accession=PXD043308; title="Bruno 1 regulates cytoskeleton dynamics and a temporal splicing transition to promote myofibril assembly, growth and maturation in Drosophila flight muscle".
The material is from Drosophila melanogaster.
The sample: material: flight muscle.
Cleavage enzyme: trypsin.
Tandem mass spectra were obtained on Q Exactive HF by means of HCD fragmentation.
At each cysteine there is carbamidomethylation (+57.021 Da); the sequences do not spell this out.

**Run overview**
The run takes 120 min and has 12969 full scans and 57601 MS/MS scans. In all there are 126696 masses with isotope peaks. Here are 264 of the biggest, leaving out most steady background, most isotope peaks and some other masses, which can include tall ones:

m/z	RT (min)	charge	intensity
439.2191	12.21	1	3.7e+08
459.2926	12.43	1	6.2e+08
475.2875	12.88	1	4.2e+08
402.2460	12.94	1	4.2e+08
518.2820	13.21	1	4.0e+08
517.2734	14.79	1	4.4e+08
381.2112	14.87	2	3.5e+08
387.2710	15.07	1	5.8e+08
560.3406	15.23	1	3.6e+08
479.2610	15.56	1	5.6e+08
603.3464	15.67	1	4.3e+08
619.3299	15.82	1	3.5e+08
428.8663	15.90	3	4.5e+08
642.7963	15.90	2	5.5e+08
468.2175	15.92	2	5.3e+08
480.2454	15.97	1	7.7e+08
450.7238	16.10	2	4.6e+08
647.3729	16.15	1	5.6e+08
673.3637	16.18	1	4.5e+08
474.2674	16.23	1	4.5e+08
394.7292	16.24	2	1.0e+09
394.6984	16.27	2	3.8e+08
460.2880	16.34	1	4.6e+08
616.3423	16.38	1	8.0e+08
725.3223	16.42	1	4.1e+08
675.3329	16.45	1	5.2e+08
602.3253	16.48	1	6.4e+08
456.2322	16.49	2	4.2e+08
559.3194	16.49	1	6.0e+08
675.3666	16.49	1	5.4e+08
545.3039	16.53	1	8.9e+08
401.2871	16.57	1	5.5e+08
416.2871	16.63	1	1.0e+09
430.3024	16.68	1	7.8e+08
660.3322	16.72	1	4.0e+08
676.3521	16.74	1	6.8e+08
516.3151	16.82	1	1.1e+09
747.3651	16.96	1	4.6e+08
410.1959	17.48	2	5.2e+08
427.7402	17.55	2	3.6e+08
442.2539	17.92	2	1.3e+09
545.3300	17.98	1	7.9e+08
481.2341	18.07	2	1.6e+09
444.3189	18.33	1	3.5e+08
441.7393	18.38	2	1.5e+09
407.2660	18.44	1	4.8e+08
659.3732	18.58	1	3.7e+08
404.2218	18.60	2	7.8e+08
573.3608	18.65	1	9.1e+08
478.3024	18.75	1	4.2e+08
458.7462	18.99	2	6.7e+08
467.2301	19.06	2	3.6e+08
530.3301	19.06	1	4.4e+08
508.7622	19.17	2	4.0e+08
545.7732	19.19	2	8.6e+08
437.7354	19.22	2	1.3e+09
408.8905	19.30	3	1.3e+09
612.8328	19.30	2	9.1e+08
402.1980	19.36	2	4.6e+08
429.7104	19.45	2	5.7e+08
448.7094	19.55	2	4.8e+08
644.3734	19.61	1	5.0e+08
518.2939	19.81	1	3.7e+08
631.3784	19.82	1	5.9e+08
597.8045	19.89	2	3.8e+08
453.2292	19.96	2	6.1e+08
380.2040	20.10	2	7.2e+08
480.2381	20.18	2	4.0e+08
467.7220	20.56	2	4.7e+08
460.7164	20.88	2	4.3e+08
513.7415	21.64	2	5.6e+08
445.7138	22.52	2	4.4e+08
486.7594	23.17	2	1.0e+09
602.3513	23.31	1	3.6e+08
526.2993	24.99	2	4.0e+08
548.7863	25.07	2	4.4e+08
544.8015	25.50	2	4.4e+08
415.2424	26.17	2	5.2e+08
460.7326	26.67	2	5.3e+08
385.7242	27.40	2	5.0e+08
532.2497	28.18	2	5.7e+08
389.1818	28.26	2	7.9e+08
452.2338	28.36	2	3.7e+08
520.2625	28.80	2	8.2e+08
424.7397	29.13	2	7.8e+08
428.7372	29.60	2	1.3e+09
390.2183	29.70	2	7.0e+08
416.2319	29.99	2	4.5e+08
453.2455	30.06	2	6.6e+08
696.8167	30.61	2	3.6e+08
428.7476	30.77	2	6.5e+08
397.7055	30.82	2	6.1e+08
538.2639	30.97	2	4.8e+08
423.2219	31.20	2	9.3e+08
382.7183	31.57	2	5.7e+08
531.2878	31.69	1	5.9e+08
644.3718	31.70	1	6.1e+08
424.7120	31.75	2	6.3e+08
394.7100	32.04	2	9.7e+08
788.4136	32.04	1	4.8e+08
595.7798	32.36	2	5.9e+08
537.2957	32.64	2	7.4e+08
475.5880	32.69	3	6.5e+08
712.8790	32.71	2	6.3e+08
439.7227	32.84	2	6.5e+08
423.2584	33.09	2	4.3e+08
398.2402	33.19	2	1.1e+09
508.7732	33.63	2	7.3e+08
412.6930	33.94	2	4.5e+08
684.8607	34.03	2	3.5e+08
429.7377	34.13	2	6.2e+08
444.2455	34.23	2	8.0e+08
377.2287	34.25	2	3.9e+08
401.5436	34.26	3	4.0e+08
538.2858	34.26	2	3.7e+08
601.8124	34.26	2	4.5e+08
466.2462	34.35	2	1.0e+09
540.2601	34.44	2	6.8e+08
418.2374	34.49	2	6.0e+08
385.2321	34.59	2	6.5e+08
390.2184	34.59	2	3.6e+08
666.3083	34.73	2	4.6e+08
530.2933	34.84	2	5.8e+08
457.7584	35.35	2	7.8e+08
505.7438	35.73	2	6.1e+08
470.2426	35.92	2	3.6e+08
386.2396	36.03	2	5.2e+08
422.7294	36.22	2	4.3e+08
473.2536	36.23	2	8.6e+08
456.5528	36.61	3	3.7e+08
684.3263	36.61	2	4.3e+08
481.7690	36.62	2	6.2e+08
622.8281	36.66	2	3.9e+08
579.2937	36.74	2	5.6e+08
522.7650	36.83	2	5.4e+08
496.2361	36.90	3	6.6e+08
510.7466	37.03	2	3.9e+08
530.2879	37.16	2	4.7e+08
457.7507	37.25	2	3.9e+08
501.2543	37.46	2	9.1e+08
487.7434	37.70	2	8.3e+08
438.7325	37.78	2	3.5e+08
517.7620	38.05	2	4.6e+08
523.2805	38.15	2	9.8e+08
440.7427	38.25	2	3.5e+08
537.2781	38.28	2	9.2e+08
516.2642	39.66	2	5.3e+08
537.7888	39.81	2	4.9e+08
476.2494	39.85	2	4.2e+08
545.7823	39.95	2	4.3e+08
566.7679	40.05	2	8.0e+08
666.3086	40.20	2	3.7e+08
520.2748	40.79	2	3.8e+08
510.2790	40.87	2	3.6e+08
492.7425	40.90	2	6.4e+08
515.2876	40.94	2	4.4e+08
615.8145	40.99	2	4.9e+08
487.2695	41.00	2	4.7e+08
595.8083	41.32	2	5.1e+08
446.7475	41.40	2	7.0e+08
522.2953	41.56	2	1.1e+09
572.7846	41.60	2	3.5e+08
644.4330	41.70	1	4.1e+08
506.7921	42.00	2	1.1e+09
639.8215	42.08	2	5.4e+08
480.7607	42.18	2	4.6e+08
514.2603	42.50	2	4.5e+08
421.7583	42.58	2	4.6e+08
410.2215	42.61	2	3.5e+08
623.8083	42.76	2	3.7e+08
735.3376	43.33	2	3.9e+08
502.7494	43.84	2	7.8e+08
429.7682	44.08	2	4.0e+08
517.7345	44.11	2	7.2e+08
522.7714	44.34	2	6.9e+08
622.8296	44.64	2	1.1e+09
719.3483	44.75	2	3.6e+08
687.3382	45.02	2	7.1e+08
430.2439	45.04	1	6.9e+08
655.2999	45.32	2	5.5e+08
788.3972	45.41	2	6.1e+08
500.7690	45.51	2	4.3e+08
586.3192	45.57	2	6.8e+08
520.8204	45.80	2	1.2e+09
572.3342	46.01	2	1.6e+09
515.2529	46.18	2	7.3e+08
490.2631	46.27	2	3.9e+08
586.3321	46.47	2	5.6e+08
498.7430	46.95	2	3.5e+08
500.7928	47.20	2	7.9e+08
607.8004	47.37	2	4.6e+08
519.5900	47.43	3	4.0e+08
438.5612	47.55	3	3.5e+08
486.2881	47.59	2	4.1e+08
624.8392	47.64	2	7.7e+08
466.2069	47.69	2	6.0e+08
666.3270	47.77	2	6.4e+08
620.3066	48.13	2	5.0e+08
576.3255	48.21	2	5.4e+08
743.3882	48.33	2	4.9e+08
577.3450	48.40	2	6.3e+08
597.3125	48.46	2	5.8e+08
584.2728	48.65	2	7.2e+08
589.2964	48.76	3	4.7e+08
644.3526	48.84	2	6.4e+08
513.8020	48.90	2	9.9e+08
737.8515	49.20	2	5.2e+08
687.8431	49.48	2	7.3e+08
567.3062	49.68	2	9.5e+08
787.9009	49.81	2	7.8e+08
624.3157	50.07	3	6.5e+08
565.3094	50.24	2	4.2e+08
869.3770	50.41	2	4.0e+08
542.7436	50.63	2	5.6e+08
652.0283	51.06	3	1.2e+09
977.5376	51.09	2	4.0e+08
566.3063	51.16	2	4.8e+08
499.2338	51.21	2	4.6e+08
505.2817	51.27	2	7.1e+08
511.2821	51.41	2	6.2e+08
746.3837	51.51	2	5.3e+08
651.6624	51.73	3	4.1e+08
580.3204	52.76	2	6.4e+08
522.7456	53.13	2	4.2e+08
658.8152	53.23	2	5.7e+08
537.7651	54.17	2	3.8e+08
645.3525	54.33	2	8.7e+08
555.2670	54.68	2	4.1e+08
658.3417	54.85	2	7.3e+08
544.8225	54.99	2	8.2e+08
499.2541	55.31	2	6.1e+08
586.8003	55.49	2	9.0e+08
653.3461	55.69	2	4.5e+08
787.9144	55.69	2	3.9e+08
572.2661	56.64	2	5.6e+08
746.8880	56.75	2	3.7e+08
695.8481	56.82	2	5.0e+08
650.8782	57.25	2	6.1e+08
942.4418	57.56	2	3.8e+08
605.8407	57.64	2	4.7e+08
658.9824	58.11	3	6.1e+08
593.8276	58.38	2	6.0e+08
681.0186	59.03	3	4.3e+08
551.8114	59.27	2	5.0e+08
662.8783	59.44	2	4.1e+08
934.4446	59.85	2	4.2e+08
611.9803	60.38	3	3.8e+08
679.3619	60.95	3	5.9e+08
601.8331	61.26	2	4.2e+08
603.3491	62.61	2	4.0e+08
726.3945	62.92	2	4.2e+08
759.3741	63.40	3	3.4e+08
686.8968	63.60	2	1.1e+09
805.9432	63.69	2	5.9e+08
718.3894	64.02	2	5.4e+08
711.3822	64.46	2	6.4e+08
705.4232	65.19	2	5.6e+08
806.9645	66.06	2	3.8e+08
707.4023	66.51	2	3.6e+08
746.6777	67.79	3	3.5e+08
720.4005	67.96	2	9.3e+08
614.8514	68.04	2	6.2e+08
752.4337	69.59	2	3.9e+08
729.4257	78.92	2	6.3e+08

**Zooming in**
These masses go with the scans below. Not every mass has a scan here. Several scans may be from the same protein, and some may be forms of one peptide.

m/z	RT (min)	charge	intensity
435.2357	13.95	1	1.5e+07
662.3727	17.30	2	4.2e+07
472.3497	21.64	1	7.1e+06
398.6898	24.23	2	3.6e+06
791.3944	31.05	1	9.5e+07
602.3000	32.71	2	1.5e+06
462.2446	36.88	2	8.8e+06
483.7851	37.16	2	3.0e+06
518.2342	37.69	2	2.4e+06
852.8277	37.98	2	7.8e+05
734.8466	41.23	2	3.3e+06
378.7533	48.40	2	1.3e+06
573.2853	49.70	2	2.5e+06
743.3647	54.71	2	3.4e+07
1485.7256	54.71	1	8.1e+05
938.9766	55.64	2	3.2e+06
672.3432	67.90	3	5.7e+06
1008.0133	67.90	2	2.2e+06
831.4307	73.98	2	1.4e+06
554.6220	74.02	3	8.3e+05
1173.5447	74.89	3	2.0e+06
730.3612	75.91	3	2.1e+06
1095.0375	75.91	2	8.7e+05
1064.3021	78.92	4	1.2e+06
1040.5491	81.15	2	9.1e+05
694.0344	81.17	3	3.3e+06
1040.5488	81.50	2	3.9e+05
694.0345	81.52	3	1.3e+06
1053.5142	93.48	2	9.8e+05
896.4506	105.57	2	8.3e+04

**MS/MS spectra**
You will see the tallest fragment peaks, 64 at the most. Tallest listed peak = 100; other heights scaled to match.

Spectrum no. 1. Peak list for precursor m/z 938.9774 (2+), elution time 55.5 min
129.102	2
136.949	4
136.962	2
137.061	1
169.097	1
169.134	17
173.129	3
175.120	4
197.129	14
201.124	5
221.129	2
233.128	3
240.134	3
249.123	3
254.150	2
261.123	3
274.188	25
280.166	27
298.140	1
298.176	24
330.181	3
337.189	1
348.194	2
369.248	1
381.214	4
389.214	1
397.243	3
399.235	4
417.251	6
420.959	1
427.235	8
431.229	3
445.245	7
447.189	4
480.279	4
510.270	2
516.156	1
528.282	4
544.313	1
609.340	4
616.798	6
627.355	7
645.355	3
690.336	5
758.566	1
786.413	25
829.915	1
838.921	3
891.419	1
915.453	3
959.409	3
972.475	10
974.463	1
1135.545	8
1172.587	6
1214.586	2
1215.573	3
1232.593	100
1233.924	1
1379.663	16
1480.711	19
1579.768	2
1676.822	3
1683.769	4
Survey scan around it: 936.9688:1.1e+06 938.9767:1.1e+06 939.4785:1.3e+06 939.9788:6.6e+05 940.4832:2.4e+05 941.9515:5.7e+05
Fragment annotation:
mz,ion
1232.59,y_11
280.17,b_3-H2O
786.41,y_7
274.19,y_2
298.18,b_3
1480.71,y_13
169.13,int PV-CO
1379.66,y_12
197.13,int PV
972.48,y_9
1135.55,y_10
445.25,int PVTF
627.36,b_6-H2O
616.80,y_11++
201.12,b_2
690.34,y_12++
175.12,y_1
447.19,int PYGE
480.28,b_5-H2O
1676.82,y_15
173.13,a_2
915.45,y_8
838.92,y_15++
233.13,int PY-CO
1215.57,y_11-NH3
249.12,int TF
330.18,int VTF-H2O
397.24,b_4
261.12,int PY
645.36,b_6
221.13,int TF-CO
348.19,int VTF
1579.77,y_14
1214.59,y_11-H2O
389.21,y_3
369.25,a_4
829.92,y_15-H2O++
What it could be:
  VTPVTFPYGEPTAQDVR 0.99
Source protein: Large ribosomal subunit protein uL30m (mRpL30, Q8SYI9)

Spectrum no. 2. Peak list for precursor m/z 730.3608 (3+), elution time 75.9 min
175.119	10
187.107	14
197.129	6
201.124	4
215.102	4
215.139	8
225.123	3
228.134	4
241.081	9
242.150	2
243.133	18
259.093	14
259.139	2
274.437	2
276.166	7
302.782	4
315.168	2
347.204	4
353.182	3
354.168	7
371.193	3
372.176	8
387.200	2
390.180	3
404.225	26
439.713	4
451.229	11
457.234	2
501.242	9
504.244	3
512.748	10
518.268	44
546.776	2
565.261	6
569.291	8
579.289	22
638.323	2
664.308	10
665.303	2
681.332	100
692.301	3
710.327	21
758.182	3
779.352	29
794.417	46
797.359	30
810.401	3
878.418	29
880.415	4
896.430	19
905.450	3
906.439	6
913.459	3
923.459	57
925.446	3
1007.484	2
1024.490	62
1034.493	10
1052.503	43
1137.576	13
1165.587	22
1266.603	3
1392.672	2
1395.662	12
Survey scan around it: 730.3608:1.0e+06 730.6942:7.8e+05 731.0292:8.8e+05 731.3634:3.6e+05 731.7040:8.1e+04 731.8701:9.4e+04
Fragment annotation:
mz,ion
681.33,y_6
1024.49,b_9
923.46,y_8
794.42,y_7
518.27,y_5
1052.50,y_9
797.36,b_7
878.42,b_8-H2O
779.35,b_7-H2O
404.23,y_4
1165.59,y_10
579.29,b_5
710.33,b_6
896.43,b_8
243.13,int LE
187.11,a_2
259.09,int EE
1137.58,b_10
1395.66,b_12
451.23,b_4
664.31,y_6-NH3
512.75,b_9++
1034.49,y_9-H2O
175.12,y_1
501.24,y_5-NH3
241.08,int EE-H2O
372.18,int LEE
215.14,int LE-CO
569.29,b_10++
276.17,y_2
354.17,int LEE-H2O
906.44,y_8-NH3
228.13,int VQ
439.71,b_8-H2O++
347.20,y_3
215.10,b_2
390.18,b_7-H2O++
371.19,int QLE
225.12,int LE-H2O
905.45,y_8-H2O
353.18,int QLE-H2O
315.17,int SVQ
638.32,y_11-H2O++
242.15,int QL
259.14,y_2-NH3
387.20,y_4-NH3
What it could be:
  DVVHQMSVQLEELYNGATR 0.99
Source protein: DnaJ-like-2, isoform A (Droj2, Q9VFV9)

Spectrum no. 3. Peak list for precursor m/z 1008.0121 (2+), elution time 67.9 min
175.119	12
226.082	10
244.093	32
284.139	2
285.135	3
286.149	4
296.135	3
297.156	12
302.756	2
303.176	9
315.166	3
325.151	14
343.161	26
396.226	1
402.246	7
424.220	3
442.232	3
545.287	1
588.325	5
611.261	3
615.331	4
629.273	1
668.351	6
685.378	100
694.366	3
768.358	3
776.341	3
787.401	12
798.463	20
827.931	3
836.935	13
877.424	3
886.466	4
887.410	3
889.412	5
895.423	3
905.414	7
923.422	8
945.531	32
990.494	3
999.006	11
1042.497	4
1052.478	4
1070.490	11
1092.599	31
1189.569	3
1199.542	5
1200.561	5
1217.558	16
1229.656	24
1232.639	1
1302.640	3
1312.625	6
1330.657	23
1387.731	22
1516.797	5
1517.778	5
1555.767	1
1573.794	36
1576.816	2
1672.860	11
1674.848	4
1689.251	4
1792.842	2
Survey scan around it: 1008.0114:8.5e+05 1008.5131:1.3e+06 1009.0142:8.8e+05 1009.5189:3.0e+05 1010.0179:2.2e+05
Fragment annotation:
mz,ion
685.38,y_5
1573.79,y_13
945.53,y_7
244.09,b_2
1092.60,y_8
343.16,b_3
1229.66,y_9
1387.73,y_11
798.46,y_6
1217.56,b_11
325.15,b_3-H2O
836.94,y_14++
787.40,y_13++
175.12,y_1
1070.49,b_10
999.01,p-H2O++
1672.86,y_14
226.08,b_2-H2O
303.18,y_2
923.42,b_9
402.25,y_3
905.41,b_9-H2O
1312.63,b_12-H2O
668.35,y_5-NH3
1199.54,b_11-H2O
588.33,y_4
1052.48,b_10-H2O
886.47,y_15++
1042.50,a_10
286.15,y_2-NH3
615.33,y_9++
424.22,b_4-H2O
694.37,y_11++
285.14,int HF
827.93,y_14-H2O++
315.17,a_3
296.14,int GTH
442.23,b_4
895.42,a_9
768.36,b_8-H2O
1189.57,a_11
611.26,b_6-NH3
284.14,int PW
1555.77,y_13-H2O
545.29,int HFFI
What it could be:
  ENVVGEGTHFFIPWVQR 0.99
Source protein: Prohibitin 1 (Phb1, P24156)

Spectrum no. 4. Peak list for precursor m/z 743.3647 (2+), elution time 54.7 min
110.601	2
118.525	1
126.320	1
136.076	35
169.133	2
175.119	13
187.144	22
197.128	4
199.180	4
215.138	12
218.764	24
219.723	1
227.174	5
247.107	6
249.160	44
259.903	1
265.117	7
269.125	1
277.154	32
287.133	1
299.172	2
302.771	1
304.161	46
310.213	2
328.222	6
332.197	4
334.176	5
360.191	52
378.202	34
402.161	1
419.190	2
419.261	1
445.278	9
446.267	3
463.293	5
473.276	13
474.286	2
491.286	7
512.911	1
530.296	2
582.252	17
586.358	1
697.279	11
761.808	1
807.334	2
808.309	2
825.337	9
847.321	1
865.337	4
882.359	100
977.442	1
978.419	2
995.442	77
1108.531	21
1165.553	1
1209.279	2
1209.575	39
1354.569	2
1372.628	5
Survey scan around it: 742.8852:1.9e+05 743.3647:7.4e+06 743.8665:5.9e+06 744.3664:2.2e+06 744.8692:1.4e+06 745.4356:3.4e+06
Fragment annotation:
mz,ion
882.36,y_7
995.44,y_8
360.19,b_3-H2O
304.16,y_2
249.16,a_2
1209.58,y_10
136.08,immonium Y
378.20,b_3
277.15,b_2
187.14,int TI-CO
1108.53,y_9
582.25,y_4
175.12,y_1
473.28,b_4-H2O
215.14,int TI
697.28,y_5
825.34,y_6
265.12,int YT
491.29,b_4
247.11,int YT-H2O
328.22,int TIL
227.17,int IL
1372.63,y_11
463.29,a_4
865.34,y_7-NH3
197.13,int TI-H2O
199.18,int IL-CO
808.31,y_6-NH3
419.19,y_3
299.17,int LGQ
978.42,y_8-NH3
807.33,y_6-H2O
310.21,int TIL-H2O
402.16,y_3-NH3
586.36,b_5-H2O
287.13,y_2-NH3
What it could be:
  IYTILGQDYDER 0.99
Source protein: Prohibitin 1 (Phb1, P24156)

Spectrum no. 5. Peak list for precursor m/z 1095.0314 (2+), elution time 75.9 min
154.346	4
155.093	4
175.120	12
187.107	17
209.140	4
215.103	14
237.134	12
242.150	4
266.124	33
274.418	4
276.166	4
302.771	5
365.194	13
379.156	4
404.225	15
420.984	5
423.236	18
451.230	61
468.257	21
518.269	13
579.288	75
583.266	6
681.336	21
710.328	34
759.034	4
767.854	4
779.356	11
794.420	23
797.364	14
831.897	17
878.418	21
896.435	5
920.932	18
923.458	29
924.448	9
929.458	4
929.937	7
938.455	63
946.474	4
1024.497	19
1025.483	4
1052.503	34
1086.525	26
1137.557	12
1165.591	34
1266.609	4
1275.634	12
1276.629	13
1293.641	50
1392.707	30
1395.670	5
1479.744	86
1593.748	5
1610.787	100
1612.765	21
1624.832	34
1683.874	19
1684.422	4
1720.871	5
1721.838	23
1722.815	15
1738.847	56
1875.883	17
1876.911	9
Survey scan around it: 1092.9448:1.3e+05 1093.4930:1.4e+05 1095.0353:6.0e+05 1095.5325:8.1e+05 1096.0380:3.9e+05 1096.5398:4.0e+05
The same neutral mass as scan 2, at another charge and at about the same time. Recurring here: that scan's y_2, y_4, y_5, y_6, y_7, y_8, y_9 and y_10.
Fragment annotation:
mz,ion
1610.79,y_14
1479.74,y_13
579.29,b_5
938.46,y_16++
451.23,b_4
1738.85,y_15
1293.64,y_11
710.33,b_6
1052.50,y_9
1165.59,y_10
266.12,int HQ
1392.71,y_12
923.46,y_8
1086.53,p-NH3++
1721.84,y_15-NH3
794.42,y_7
681.34,y_6
878.42,b_8-H2O
1024.50,b_9
423.24,a_4
1875.88,y_16
187.11,a_2
404.23,y_4
215.10,b_2
797.36,b_7
1276.63,y_11-NH3
518.27,y_5
365.19,int VHQ
1275.63,y_11-H2O
237.13,int VH
1137.56,b_10
175.12,y_1
779.36,b_7-H2O
929.94,y_16-NH3++
1395.67,b_12
1593.75,y_14-NH3
896.44,b_8
209.14,int VH-CO
276.17,y_2
1266.61,b_11
929.46,y_16-H2O++
242.15,int QL
What it could be:
  DVVHQMSVQLEELYNGATR 0.99
Source protein: DnaJ-like-2, isoform A (Droj2, Q9VFV9)

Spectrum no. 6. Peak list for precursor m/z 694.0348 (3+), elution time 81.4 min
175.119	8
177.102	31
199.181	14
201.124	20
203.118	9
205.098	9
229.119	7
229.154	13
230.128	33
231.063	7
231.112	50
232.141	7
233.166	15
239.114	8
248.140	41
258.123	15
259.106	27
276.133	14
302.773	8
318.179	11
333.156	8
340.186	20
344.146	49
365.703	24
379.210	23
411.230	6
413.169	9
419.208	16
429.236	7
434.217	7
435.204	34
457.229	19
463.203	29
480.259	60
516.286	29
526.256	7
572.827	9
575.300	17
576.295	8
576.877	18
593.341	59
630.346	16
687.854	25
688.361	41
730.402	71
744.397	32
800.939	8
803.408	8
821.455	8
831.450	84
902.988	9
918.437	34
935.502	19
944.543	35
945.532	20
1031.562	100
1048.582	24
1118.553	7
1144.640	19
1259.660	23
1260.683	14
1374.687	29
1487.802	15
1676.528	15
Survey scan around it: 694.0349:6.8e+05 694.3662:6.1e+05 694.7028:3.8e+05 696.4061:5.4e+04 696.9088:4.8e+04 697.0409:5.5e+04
Fragment annotation:
mz,ion
1031.56,y_9
831.45,y_7
730.40,y_6
480.26,y_4
593.34,y_5
344.15,int LDD
688.36,p-NH3+++
248.14,a_2
944.54,y_8
918.44,b_8-H2O
744.40,y_13++
177.10,int FG-CO
1374.69,y_12
516.29,y_9++
463.20,b_4-NH3
259.11,b_2-NH3
687.85,y_12++
365.70,y_6++
379.21,y_3
1259.66,y_11
201.12,int IS
457.23,int ILDD
1144.64,y_10
575.30,b_5-H2O
630.35,y_11++
1487.80,y_13
258.12,b_2-H2O
276.13,b_2
318.18,int GFI
572.83,y_10++
205.10,int FG
902.99,y_16++
239.11,int TH
803.41,b_7-H2O
333.16,b_3
800.94,y_14++
175.12,y_1
232.14,y_2
231.06,int DD
229.12,int LD
429.24,int DISL
1118.55,b_10-H2O
What it could be:
  QFGFILDDISLTHLTFGR 0.99
Source protein: Prohibitin 1 (Phb1, P24156)

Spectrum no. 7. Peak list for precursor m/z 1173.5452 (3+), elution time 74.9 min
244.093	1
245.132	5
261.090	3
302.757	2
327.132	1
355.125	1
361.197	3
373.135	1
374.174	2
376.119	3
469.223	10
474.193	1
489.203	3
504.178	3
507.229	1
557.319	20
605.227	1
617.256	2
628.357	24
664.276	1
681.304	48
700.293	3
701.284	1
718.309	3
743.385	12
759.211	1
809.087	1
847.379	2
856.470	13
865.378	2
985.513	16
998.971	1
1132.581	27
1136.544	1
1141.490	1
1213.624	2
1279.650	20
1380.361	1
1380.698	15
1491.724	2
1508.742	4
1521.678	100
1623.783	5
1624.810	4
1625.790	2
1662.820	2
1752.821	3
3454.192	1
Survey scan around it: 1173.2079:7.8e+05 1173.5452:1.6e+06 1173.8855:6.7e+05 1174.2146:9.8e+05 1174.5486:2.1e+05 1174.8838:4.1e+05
Fragment annotation: none
What it could be: not identified

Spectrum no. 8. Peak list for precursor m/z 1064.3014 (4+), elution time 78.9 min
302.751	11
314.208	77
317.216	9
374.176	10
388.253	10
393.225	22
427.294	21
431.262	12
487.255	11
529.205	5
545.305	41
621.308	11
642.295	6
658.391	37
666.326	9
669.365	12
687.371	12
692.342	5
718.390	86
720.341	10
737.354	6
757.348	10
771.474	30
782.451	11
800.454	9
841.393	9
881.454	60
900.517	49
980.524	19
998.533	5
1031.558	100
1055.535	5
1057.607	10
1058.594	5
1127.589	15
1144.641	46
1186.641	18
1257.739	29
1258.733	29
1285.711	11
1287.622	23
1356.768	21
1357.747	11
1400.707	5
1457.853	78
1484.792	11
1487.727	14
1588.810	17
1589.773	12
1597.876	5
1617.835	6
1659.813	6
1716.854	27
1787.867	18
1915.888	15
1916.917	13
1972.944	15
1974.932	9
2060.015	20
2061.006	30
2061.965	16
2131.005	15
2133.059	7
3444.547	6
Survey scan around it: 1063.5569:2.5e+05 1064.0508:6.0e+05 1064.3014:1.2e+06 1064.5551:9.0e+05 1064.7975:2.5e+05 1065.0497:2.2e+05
Fragment annotation: none
What it could be: none found
Seems to contain ions of: MPNGELQAVEWEGALIAVAK, charge 2, m/z 1063.56; its peaks: y_3 317.22, y_4 388.25, b_5 529.21, b_6 642.30, b_8 841.39, y_10 1057.61, y_11 1186.64, y_12 1285.71

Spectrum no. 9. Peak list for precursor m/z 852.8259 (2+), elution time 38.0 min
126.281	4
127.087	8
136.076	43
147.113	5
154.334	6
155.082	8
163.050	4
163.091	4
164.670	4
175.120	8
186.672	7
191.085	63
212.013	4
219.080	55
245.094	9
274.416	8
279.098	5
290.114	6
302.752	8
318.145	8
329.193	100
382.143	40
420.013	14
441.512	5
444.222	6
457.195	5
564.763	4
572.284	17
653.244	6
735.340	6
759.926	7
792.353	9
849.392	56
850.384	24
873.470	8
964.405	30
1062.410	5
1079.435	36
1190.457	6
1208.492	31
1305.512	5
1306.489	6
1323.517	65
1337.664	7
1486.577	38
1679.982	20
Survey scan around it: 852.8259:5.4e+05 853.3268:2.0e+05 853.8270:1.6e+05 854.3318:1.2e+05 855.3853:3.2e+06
Fragment annotation:
mz,ion
329.19,y_3
1323.52,y_12
191.09,a_2
849.39,y_8
219.08,b_2
136.08,immonium Y
382.14,b_3
1486.58,y_13
1079.44,y_10
1208.49,y_11
964.41,y_9
572.28,y_5
792.35,y_7
175.12,y_1
318.15,b_3-CH4SO
155.08,b_2-CH4SO
735.34,y_6
653.24,y_12-H2O++
1190.46,y_11-H2O
444.22,y_4
1306.49,y_12-NH3
1305.51,y_12-H2O
1062.41,y_10-NH3
279.10,int YD
What it could be:
  M[Oxidation]AYDEDDGGYQDGPR 0.99
Source protein: DnaJ-like-2, isoform A (Droj2, Q9VFV9)

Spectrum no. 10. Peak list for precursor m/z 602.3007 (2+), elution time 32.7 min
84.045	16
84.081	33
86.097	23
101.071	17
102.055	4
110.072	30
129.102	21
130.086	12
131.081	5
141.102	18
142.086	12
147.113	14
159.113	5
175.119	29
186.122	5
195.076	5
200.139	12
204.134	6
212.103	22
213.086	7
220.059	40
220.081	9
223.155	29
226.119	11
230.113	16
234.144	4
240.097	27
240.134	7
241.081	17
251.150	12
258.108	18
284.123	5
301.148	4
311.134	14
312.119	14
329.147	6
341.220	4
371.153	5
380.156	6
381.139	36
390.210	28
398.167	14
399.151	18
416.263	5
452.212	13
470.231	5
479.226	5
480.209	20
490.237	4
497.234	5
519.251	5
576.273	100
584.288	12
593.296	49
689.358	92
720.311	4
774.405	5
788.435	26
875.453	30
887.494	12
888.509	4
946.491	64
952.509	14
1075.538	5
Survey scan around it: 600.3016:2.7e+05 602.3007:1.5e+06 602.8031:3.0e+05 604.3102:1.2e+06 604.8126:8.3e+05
Fragment annotation:
mz,ion
576.27,y_6
689.36,y_7
946.49,y_10
593.30,p-H2O++
875.45,y_9
175.12,y_1
390.21,y_4
240.10,b_2-H2O
788.44,y_8
86.10,immonium L/I
258.11,b_2
399.15,b_4-NH3
241.08,b_2-NH3
101.07,a_1
230.11,a_2
84.05,immonium E-H2O
312.12,b_3-NH3
311.13,b_3-H2O
398.17,b_4-H2O
329.15,b_3
519.25,y_5
497.23,b_5-H2O
1075.54,y_11
102.06,immonium E
301.15,a_3
What it could be:
  QEASVIGESGAR 0.99
Source protein: tyrosinase (Q27598)

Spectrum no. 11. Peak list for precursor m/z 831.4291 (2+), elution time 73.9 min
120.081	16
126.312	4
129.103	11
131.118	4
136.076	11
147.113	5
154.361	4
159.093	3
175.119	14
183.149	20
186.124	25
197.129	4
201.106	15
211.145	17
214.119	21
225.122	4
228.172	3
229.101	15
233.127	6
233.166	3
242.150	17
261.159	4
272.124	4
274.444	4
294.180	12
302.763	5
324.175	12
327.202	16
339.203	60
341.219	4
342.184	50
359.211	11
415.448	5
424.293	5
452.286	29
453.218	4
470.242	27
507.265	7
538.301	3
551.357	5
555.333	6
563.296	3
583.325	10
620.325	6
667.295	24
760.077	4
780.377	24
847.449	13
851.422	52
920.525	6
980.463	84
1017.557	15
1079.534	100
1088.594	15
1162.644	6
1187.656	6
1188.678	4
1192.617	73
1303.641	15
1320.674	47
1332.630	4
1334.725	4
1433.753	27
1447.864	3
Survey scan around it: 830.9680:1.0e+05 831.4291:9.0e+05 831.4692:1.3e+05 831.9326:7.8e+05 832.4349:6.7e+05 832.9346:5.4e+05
Fragment annotation:
mz,ion
1079.53,y_9
980.46,y_8
1192.62,y_10
339.20,int PLQ
851.42,y_7
342.18,b_3
1320.67,y_11
452.29,int PLQL
470.24,b_4
1433.75,y_12
780.38,y_6
667.30,y_5
183.15,int PL-CO
211.15,int PL
242.15,int LQ
120.08,immonium F
229.10,b_2
201.11,a_2
1303.64,y_11-NH3
175.12,y_1
324.18,b_3-H2O
583.33,b_5
507.27,y_4
555.33,a_5
551.36,int PLQLV
341.22,int QLV
453.22,b_4-NH3
What it could be:
  MPLQLVEALCGFQR 0.99
Source protein: DnaJ-like-2, isoform A (Droj2, Q9VFV9)

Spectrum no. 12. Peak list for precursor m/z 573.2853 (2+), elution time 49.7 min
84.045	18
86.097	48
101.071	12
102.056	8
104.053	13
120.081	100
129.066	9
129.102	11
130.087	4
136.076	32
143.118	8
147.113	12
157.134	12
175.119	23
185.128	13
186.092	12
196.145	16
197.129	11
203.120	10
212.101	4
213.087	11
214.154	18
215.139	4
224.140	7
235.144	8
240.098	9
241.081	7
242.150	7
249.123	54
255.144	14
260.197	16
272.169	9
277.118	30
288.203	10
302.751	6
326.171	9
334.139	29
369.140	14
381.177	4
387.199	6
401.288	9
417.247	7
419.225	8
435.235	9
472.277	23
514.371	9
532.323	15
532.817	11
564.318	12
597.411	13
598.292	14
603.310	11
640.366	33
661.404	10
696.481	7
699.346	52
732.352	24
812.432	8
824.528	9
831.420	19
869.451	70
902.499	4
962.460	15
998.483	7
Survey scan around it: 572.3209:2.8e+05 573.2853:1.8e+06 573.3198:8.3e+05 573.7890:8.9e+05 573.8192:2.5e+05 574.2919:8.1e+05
Fragment annotation:
mz,ion
120.08,immonium F
869.45,y_7
249.12,a_2
699.35,y_5
86.10,immonium L/I
136.08,immonium Y
277.12,b_2
334.14,b_3
175.12,y_1
84.05,immonium E-H2O
255.14,y_2-NH3
598.29,y_4
197.13,int IT-H2O
272.17,y_2
435.24,y_3
102.06,immonium E
812.43,y_6
215.14,int IT
What it could be:
  FEGITYYPR 0.99
Source protein: Large ribosomal subunit protein uL30m (mRpL30, Q8SYI9)
Likely interfering peptide: LAMVEADLER, charge 2, m/z 573.79; its peaks: b_2 185.13, y_3 417.25, y_5 603.31, y_6 732.35, y_7 831.42, y_8 962.46

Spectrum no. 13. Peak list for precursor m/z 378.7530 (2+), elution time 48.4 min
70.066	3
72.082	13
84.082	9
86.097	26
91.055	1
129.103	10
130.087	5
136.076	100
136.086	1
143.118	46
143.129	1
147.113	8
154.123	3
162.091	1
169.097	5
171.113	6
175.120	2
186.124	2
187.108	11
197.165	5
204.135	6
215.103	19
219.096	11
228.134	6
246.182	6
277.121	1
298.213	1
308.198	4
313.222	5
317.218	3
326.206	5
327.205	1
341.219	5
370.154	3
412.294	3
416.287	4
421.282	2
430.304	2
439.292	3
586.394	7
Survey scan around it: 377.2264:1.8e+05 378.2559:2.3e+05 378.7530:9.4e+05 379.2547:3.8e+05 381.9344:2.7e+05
Fragment annotation:
mz,ion
143.12,a_2
86.10,immonium L/I
72.08,immonium V
129.10,y_1-H2O
84.08,immonium K-NH3
147.11,y_1
586.39,y_6
228.13,b_3
171.11,b_2
246.18,y_2
130.09,y_1-NH3
341.22,b_4
313.22,a_4
416.29,y_4
What it could be:
  GLGLGLVK 0.98
Source protein: LD36273p (sni, Q9W3H4)

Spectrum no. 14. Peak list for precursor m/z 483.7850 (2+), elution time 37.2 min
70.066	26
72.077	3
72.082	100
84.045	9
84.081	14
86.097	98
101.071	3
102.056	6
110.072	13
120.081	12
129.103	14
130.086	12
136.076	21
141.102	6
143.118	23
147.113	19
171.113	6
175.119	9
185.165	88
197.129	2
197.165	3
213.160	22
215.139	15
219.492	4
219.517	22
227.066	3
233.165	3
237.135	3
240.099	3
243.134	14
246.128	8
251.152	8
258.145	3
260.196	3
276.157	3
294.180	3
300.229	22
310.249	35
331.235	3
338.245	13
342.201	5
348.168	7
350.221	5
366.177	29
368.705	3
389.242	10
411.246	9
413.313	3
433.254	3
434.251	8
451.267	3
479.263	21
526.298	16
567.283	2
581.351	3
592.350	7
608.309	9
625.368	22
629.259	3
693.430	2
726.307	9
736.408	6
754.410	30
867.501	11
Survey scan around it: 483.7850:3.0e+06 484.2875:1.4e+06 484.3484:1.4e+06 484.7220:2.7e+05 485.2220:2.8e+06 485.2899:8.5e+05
Fragment annotation:
mz,ion
72.08,immonium V
86.10,immonium L/I
185.17,a_2
754.41,y_6
366.18,int EVH
213.16,b_2
625.37,y_5
479.26,int LEVH
147.11,y_1
526.30,y_4
215.14,int LE-CO
129.10,y_1-H2O
84.08,immonium K-NH3
243.13,int LE
110.07,immonium H
130.09,y_1-NH3
867.50,y_7
389.24,y_3
84.05,immonium E-H2O
434.25,y_7++
251.15,int HI
348.17,int EVH-H2O
102.06,immonium E
736.41,y_6-H2O
350.22,int VHI
342.20,b_3
368.71,y_6-H2O++
258.15,y_2-H2O
276.16,y_2
237.14,int VH
What it could be:
  VLEVHIEK 0.99
Source protein: DnaJ-like-2, isoform A (Droj2, Q9VFV9)

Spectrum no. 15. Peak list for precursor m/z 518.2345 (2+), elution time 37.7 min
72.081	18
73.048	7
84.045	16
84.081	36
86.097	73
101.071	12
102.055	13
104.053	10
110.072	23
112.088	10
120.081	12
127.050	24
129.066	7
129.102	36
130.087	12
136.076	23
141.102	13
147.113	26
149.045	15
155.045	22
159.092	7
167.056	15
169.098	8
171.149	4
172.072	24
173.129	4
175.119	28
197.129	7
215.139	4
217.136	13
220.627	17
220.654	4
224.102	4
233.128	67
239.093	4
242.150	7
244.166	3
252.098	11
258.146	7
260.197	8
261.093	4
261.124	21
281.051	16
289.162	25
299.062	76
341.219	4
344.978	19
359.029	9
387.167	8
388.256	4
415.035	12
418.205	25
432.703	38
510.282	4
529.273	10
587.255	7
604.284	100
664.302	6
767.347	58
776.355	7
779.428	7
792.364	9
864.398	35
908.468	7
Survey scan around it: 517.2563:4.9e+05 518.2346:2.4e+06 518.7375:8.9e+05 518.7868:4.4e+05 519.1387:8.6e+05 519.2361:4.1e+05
Fragment annotation:
mz,ion
604.28,y_4
767.35,y_5
432.70,y_6++
864.40,y_6
175.12,y_1
289.16,y_2
418.21,y_3
172.07,b_2
136.08,immonium Y
155.05,b_2-NH3
84.05,immonium E-H2O
102.06,immonium E
252.10,b_3-NH3
112.09,immonium R-NH3
159.09,immonium W
587.26,y_4-NH3
What it could be:
  GNPYWENR 0.99
Source protein: Large ribosomal subunit protein uL30m (mRpL30, Q8SYI9)

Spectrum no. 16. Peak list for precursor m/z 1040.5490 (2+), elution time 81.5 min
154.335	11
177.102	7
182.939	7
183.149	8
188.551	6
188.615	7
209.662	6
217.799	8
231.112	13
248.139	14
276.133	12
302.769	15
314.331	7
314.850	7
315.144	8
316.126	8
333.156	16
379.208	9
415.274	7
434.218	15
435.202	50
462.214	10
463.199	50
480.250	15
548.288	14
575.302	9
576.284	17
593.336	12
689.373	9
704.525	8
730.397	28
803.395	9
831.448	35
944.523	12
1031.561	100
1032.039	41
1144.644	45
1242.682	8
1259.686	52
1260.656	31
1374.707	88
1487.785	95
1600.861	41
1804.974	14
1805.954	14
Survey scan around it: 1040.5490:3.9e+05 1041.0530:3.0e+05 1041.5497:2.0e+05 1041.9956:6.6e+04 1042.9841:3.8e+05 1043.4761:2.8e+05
Same neutral mass as scan 6, in a different charge state and at about the same time. Shared peaks include scan 6's y_6, y_7, y_8, y_9, y_10, y_11, y_12 and y_13.
Fragment annotation:
mz,ion
1031.56,y_9
1487.79,y_13
1374.71,y_12
1259.69,y_11
463.20,b_4-NH3
1144.64,y_10
1600.86,b_14
1032.04,p-NH3++
831.45,y_7
730.40,y_6
576.28,b_5-NH3
333.16,b_3
480.25,y_4
248.14,a_2
1804.97,y_16
944.52,y_8
276.13,b_2
593.34,y_5
462.21,b_4-H2O
689.37,b_6-NH3
379.21,y_3
803.40,b_7-H2O
575.30,b_5-H2O
316.13,b_3-NH3
315.14,b_3-H2O
What it could be:
  QFGFILDDISLTHLTFGR 0.99
Source protein: Prohibitin 1 (Phb1, P24156)

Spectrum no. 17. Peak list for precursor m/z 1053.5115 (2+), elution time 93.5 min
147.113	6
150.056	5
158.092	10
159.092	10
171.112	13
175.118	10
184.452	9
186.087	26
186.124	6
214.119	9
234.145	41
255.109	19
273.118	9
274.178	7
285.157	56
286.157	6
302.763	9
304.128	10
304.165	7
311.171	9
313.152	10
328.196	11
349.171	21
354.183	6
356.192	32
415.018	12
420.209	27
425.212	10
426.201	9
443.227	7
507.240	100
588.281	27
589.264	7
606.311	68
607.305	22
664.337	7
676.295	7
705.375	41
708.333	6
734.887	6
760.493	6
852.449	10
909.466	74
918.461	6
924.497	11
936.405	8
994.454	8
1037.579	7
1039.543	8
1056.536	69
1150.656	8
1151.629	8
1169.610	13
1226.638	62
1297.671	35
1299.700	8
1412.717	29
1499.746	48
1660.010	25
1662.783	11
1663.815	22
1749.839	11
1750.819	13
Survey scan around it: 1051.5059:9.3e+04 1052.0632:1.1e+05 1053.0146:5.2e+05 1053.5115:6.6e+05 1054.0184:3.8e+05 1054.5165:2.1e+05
Fragment annotation: none
What it could be: unidentified

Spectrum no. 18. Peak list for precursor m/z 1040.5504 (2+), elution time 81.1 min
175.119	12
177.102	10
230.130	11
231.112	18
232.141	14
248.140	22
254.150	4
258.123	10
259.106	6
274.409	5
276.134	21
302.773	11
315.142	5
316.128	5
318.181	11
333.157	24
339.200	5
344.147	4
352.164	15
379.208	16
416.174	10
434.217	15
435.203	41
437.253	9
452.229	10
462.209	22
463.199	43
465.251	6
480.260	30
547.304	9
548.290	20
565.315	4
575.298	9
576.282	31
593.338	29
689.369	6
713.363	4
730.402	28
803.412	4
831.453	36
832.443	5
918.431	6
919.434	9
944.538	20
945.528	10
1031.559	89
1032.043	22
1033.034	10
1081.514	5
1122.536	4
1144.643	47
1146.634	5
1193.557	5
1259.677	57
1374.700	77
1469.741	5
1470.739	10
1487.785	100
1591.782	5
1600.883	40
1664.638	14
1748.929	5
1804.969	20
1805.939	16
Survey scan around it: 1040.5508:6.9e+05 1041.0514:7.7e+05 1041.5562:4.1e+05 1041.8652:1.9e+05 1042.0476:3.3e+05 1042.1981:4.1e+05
Same precursor as scan 16 and at about the same time. Shared peaks include that scan's y_7, y_8, y_9, y_10, y_11, y_12, y_13 and y_16.
Fragment annotation:
mz,ion
1487.79,y_13
1031.56,y_9
1374.70,y_12
1259.68,y_11
1144.64,y_10
463.20,b_4-NH3
1600.88,y_14
831.45,y_7
576.28,b_5-NH3
480.26,y_4
593.34,y_5
730.40,y_6
333.16,b_3
1032.04,p-NH3++
462.21,b_4-H2O
248.14,a_2
276.13,b_2
944.54,y_8
1804.97,y_16
379.21,y_3
352.16,int FGF
232.14,y_2
175.12,y_1
318.18,int GFI
1470.74,b_13-NH3
258.12,b_2-H2O
919.43,b_8-NH3
575.30,b_5-H2O
259.11,b_2-NH3
465.25,int FGFI
689.37,b_6-NH3
918.43,b_8-H2O
315.14,b_3-H2O
316.13,b_3-NH3
1469.74,b_13-H2O
803.41,b_7-H2O
344.15,int LDD
713.36,y_6-NH3
What it could be:
  QFGFILDDISLTHLTFGR 0.99
Source protein: Prohibitin 1 (Phb1, P24156)

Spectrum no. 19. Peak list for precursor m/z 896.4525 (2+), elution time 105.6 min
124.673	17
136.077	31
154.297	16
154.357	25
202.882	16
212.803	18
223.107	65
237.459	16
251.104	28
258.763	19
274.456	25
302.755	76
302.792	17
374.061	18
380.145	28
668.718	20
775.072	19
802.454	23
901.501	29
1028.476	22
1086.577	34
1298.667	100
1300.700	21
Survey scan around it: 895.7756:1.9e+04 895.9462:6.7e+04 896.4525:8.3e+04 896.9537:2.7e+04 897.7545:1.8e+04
Fragment annotation: none
What it could be: no reliable match

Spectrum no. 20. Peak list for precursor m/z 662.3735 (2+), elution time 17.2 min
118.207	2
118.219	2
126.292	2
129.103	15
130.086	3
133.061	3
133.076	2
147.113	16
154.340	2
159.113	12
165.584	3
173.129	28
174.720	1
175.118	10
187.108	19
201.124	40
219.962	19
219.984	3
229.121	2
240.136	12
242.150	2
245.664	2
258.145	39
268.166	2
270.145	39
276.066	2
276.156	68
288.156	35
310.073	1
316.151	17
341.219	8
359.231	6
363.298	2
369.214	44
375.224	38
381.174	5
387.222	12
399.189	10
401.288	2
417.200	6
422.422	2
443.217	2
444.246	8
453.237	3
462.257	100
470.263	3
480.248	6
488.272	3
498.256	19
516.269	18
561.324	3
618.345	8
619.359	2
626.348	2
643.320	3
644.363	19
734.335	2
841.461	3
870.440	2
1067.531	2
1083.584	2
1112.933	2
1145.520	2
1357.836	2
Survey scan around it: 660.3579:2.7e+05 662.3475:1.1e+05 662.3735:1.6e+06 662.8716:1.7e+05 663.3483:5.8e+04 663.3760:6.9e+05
Fragment annotation: none
What it could be: unknown

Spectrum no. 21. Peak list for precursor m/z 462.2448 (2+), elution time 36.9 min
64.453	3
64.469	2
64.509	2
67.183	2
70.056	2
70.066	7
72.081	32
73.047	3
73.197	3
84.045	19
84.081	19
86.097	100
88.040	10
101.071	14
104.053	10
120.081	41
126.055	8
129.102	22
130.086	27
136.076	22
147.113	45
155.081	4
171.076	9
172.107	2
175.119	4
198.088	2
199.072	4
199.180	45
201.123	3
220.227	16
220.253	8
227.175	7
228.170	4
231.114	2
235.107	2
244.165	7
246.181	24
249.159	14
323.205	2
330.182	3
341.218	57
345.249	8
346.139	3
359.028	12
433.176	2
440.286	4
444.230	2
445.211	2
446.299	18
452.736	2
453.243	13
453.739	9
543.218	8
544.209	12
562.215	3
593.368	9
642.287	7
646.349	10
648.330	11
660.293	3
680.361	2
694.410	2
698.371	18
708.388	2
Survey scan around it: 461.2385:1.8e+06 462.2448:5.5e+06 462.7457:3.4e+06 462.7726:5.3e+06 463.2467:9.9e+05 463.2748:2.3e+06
Fragment annotation:
mz,ion
147.11,y_1
120.08,immonium F
72.08,immonium V
130.09,y_1-NH3
246.18,y_2
129.10,y_1-H2O
84.05,immonium Q-NH3
84.08,immonium K-NH3
446.30,y_4
101.07,a_1
453.24,p-H2O++
88.04,immonium D
453.74,p-NH3++
593.37,y_5
345.25,y_3
199.07,b_2-NH3
228.17,y_2-H2O
562.22,b_5-NH3
660.29,b_6-H2O
198.09,b_2-H2O
708.39,y_6
What it could be:
  QSDFTVVK 0.99
Source protein: Large ribosomal subunit protein uL30m (mRpL30, Q8SYI9)

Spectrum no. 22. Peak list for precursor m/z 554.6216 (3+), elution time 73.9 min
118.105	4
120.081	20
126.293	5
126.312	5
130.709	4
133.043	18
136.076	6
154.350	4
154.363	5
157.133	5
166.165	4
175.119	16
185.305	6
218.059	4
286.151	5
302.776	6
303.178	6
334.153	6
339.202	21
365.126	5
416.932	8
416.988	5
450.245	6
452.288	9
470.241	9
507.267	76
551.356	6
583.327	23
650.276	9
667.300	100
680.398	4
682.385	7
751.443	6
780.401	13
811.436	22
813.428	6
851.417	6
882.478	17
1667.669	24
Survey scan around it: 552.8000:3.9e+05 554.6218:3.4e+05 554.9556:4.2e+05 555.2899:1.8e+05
The same neutral mass as scan 11, at another charge and at about the same time. Recurring here: scan 11's b_4, b_5, y_1, y_4, y_5 and y_7.
Fragment annotation:
mz,ion
667.30,y_5
507.27,y_4
583.33,b_5
811.44,b_7
339.20,int PLQ
120.08,immonium F
133.04,immonium C(cam)
882.48,b_8
175.12,y_1
470.24,b_4
650.28,y_5-NH3
452.29,int PLQL
450.25,y_3
851.42,y_7
303.18,y_2
551.36,int PLQLV
334.15,y_5++
286.15,y_2-NH3
365.13,int CGF
680.40,int PLQLVE
218.06,int CG
What it could be:
  MPLQLVEALCGFQR 0.99
Source protein: DnaJ-like-2, isoform A (Droj2, Q9VFV9)

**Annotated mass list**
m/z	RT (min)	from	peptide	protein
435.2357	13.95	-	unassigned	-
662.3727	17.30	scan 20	unassigned	-
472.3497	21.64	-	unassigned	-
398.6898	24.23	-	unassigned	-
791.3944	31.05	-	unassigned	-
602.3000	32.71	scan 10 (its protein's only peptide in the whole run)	QEASVIGESGAR	tyrosinase (Q27598) (rests on one peptide)
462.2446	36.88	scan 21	QSDFTVVK	mRpL30
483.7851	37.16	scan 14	VLEVHIEK	Droj2
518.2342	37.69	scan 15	GNPYWENR	mRpL30
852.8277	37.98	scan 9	M[Oxidation]AYDEDDGGYQDGPR	Droj2
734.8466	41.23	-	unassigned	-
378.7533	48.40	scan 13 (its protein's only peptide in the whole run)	GLGLGLVK	sni (rests on one peptide)
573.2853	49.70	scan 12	FEGITYYPR	mRpL30
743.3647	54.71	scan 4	IYTILGQDYDER	Phb1
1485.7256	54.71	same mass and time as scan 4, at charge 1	IYTILGQDYDER	Phb1
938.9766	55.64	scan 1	VTPVTFPYGEPTAQDVR	mRpL30
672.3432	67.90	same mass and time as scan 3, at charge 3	ENVVGEGTHFFIPWVQR	Phb1
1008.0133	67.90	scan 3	ENVVGEGTHFFIPWVQR	Phb1
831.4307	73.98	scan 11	MPLQLVEALCGFQR	Droj2
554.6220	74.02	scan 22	MPLQLVEALCGFQR	Droj2
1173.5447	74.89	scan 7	unassigned	-
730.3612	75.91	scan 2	DVVHQMSVQLEELYNGATR	Droj2
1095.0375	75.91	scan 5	DVVHQMSVQLEELYNGATR	Droj2
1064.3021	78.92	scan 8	unassigned	-
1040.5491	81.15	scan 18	QFGFILDDISLTHLTFGR	Phb1
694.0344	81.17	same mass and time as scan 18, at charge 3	QFGFILDDISLTHLTFGR	Phb1
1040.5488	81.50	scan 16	QFGFILDDISLTHLTFGR	Phb1
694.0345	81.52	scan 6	QFGFILDDISLTHLTFGR	Phb1
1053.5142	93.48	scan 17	unassigned	-
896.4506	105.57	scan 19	unassigned	-

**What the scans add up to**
- Scans 1, 12, 15 and 21: 4 peptides of Large ribosomal subunit protein uL30m (mRpL30, Q8SYI9). These scans cover residues 35-43, 68-75, 86-93 and 111-127 of its 180 residues.
- Scans 2, 5, 9, 11, 14 and 22: 4 peptides of DnaJ-like-2, isoform A (Droj2, Q9VFV9). These scans cover residues 112-130, 213-220, 268-281 and 382-396 of its 403 residues.
- Scans 3, 4, 6, 16 and 18: 3 peptides of Prohibitin 1 (Phb1, P24156). These scans cover residues 47-63, 106-117 and 160-177 of its 276 residues.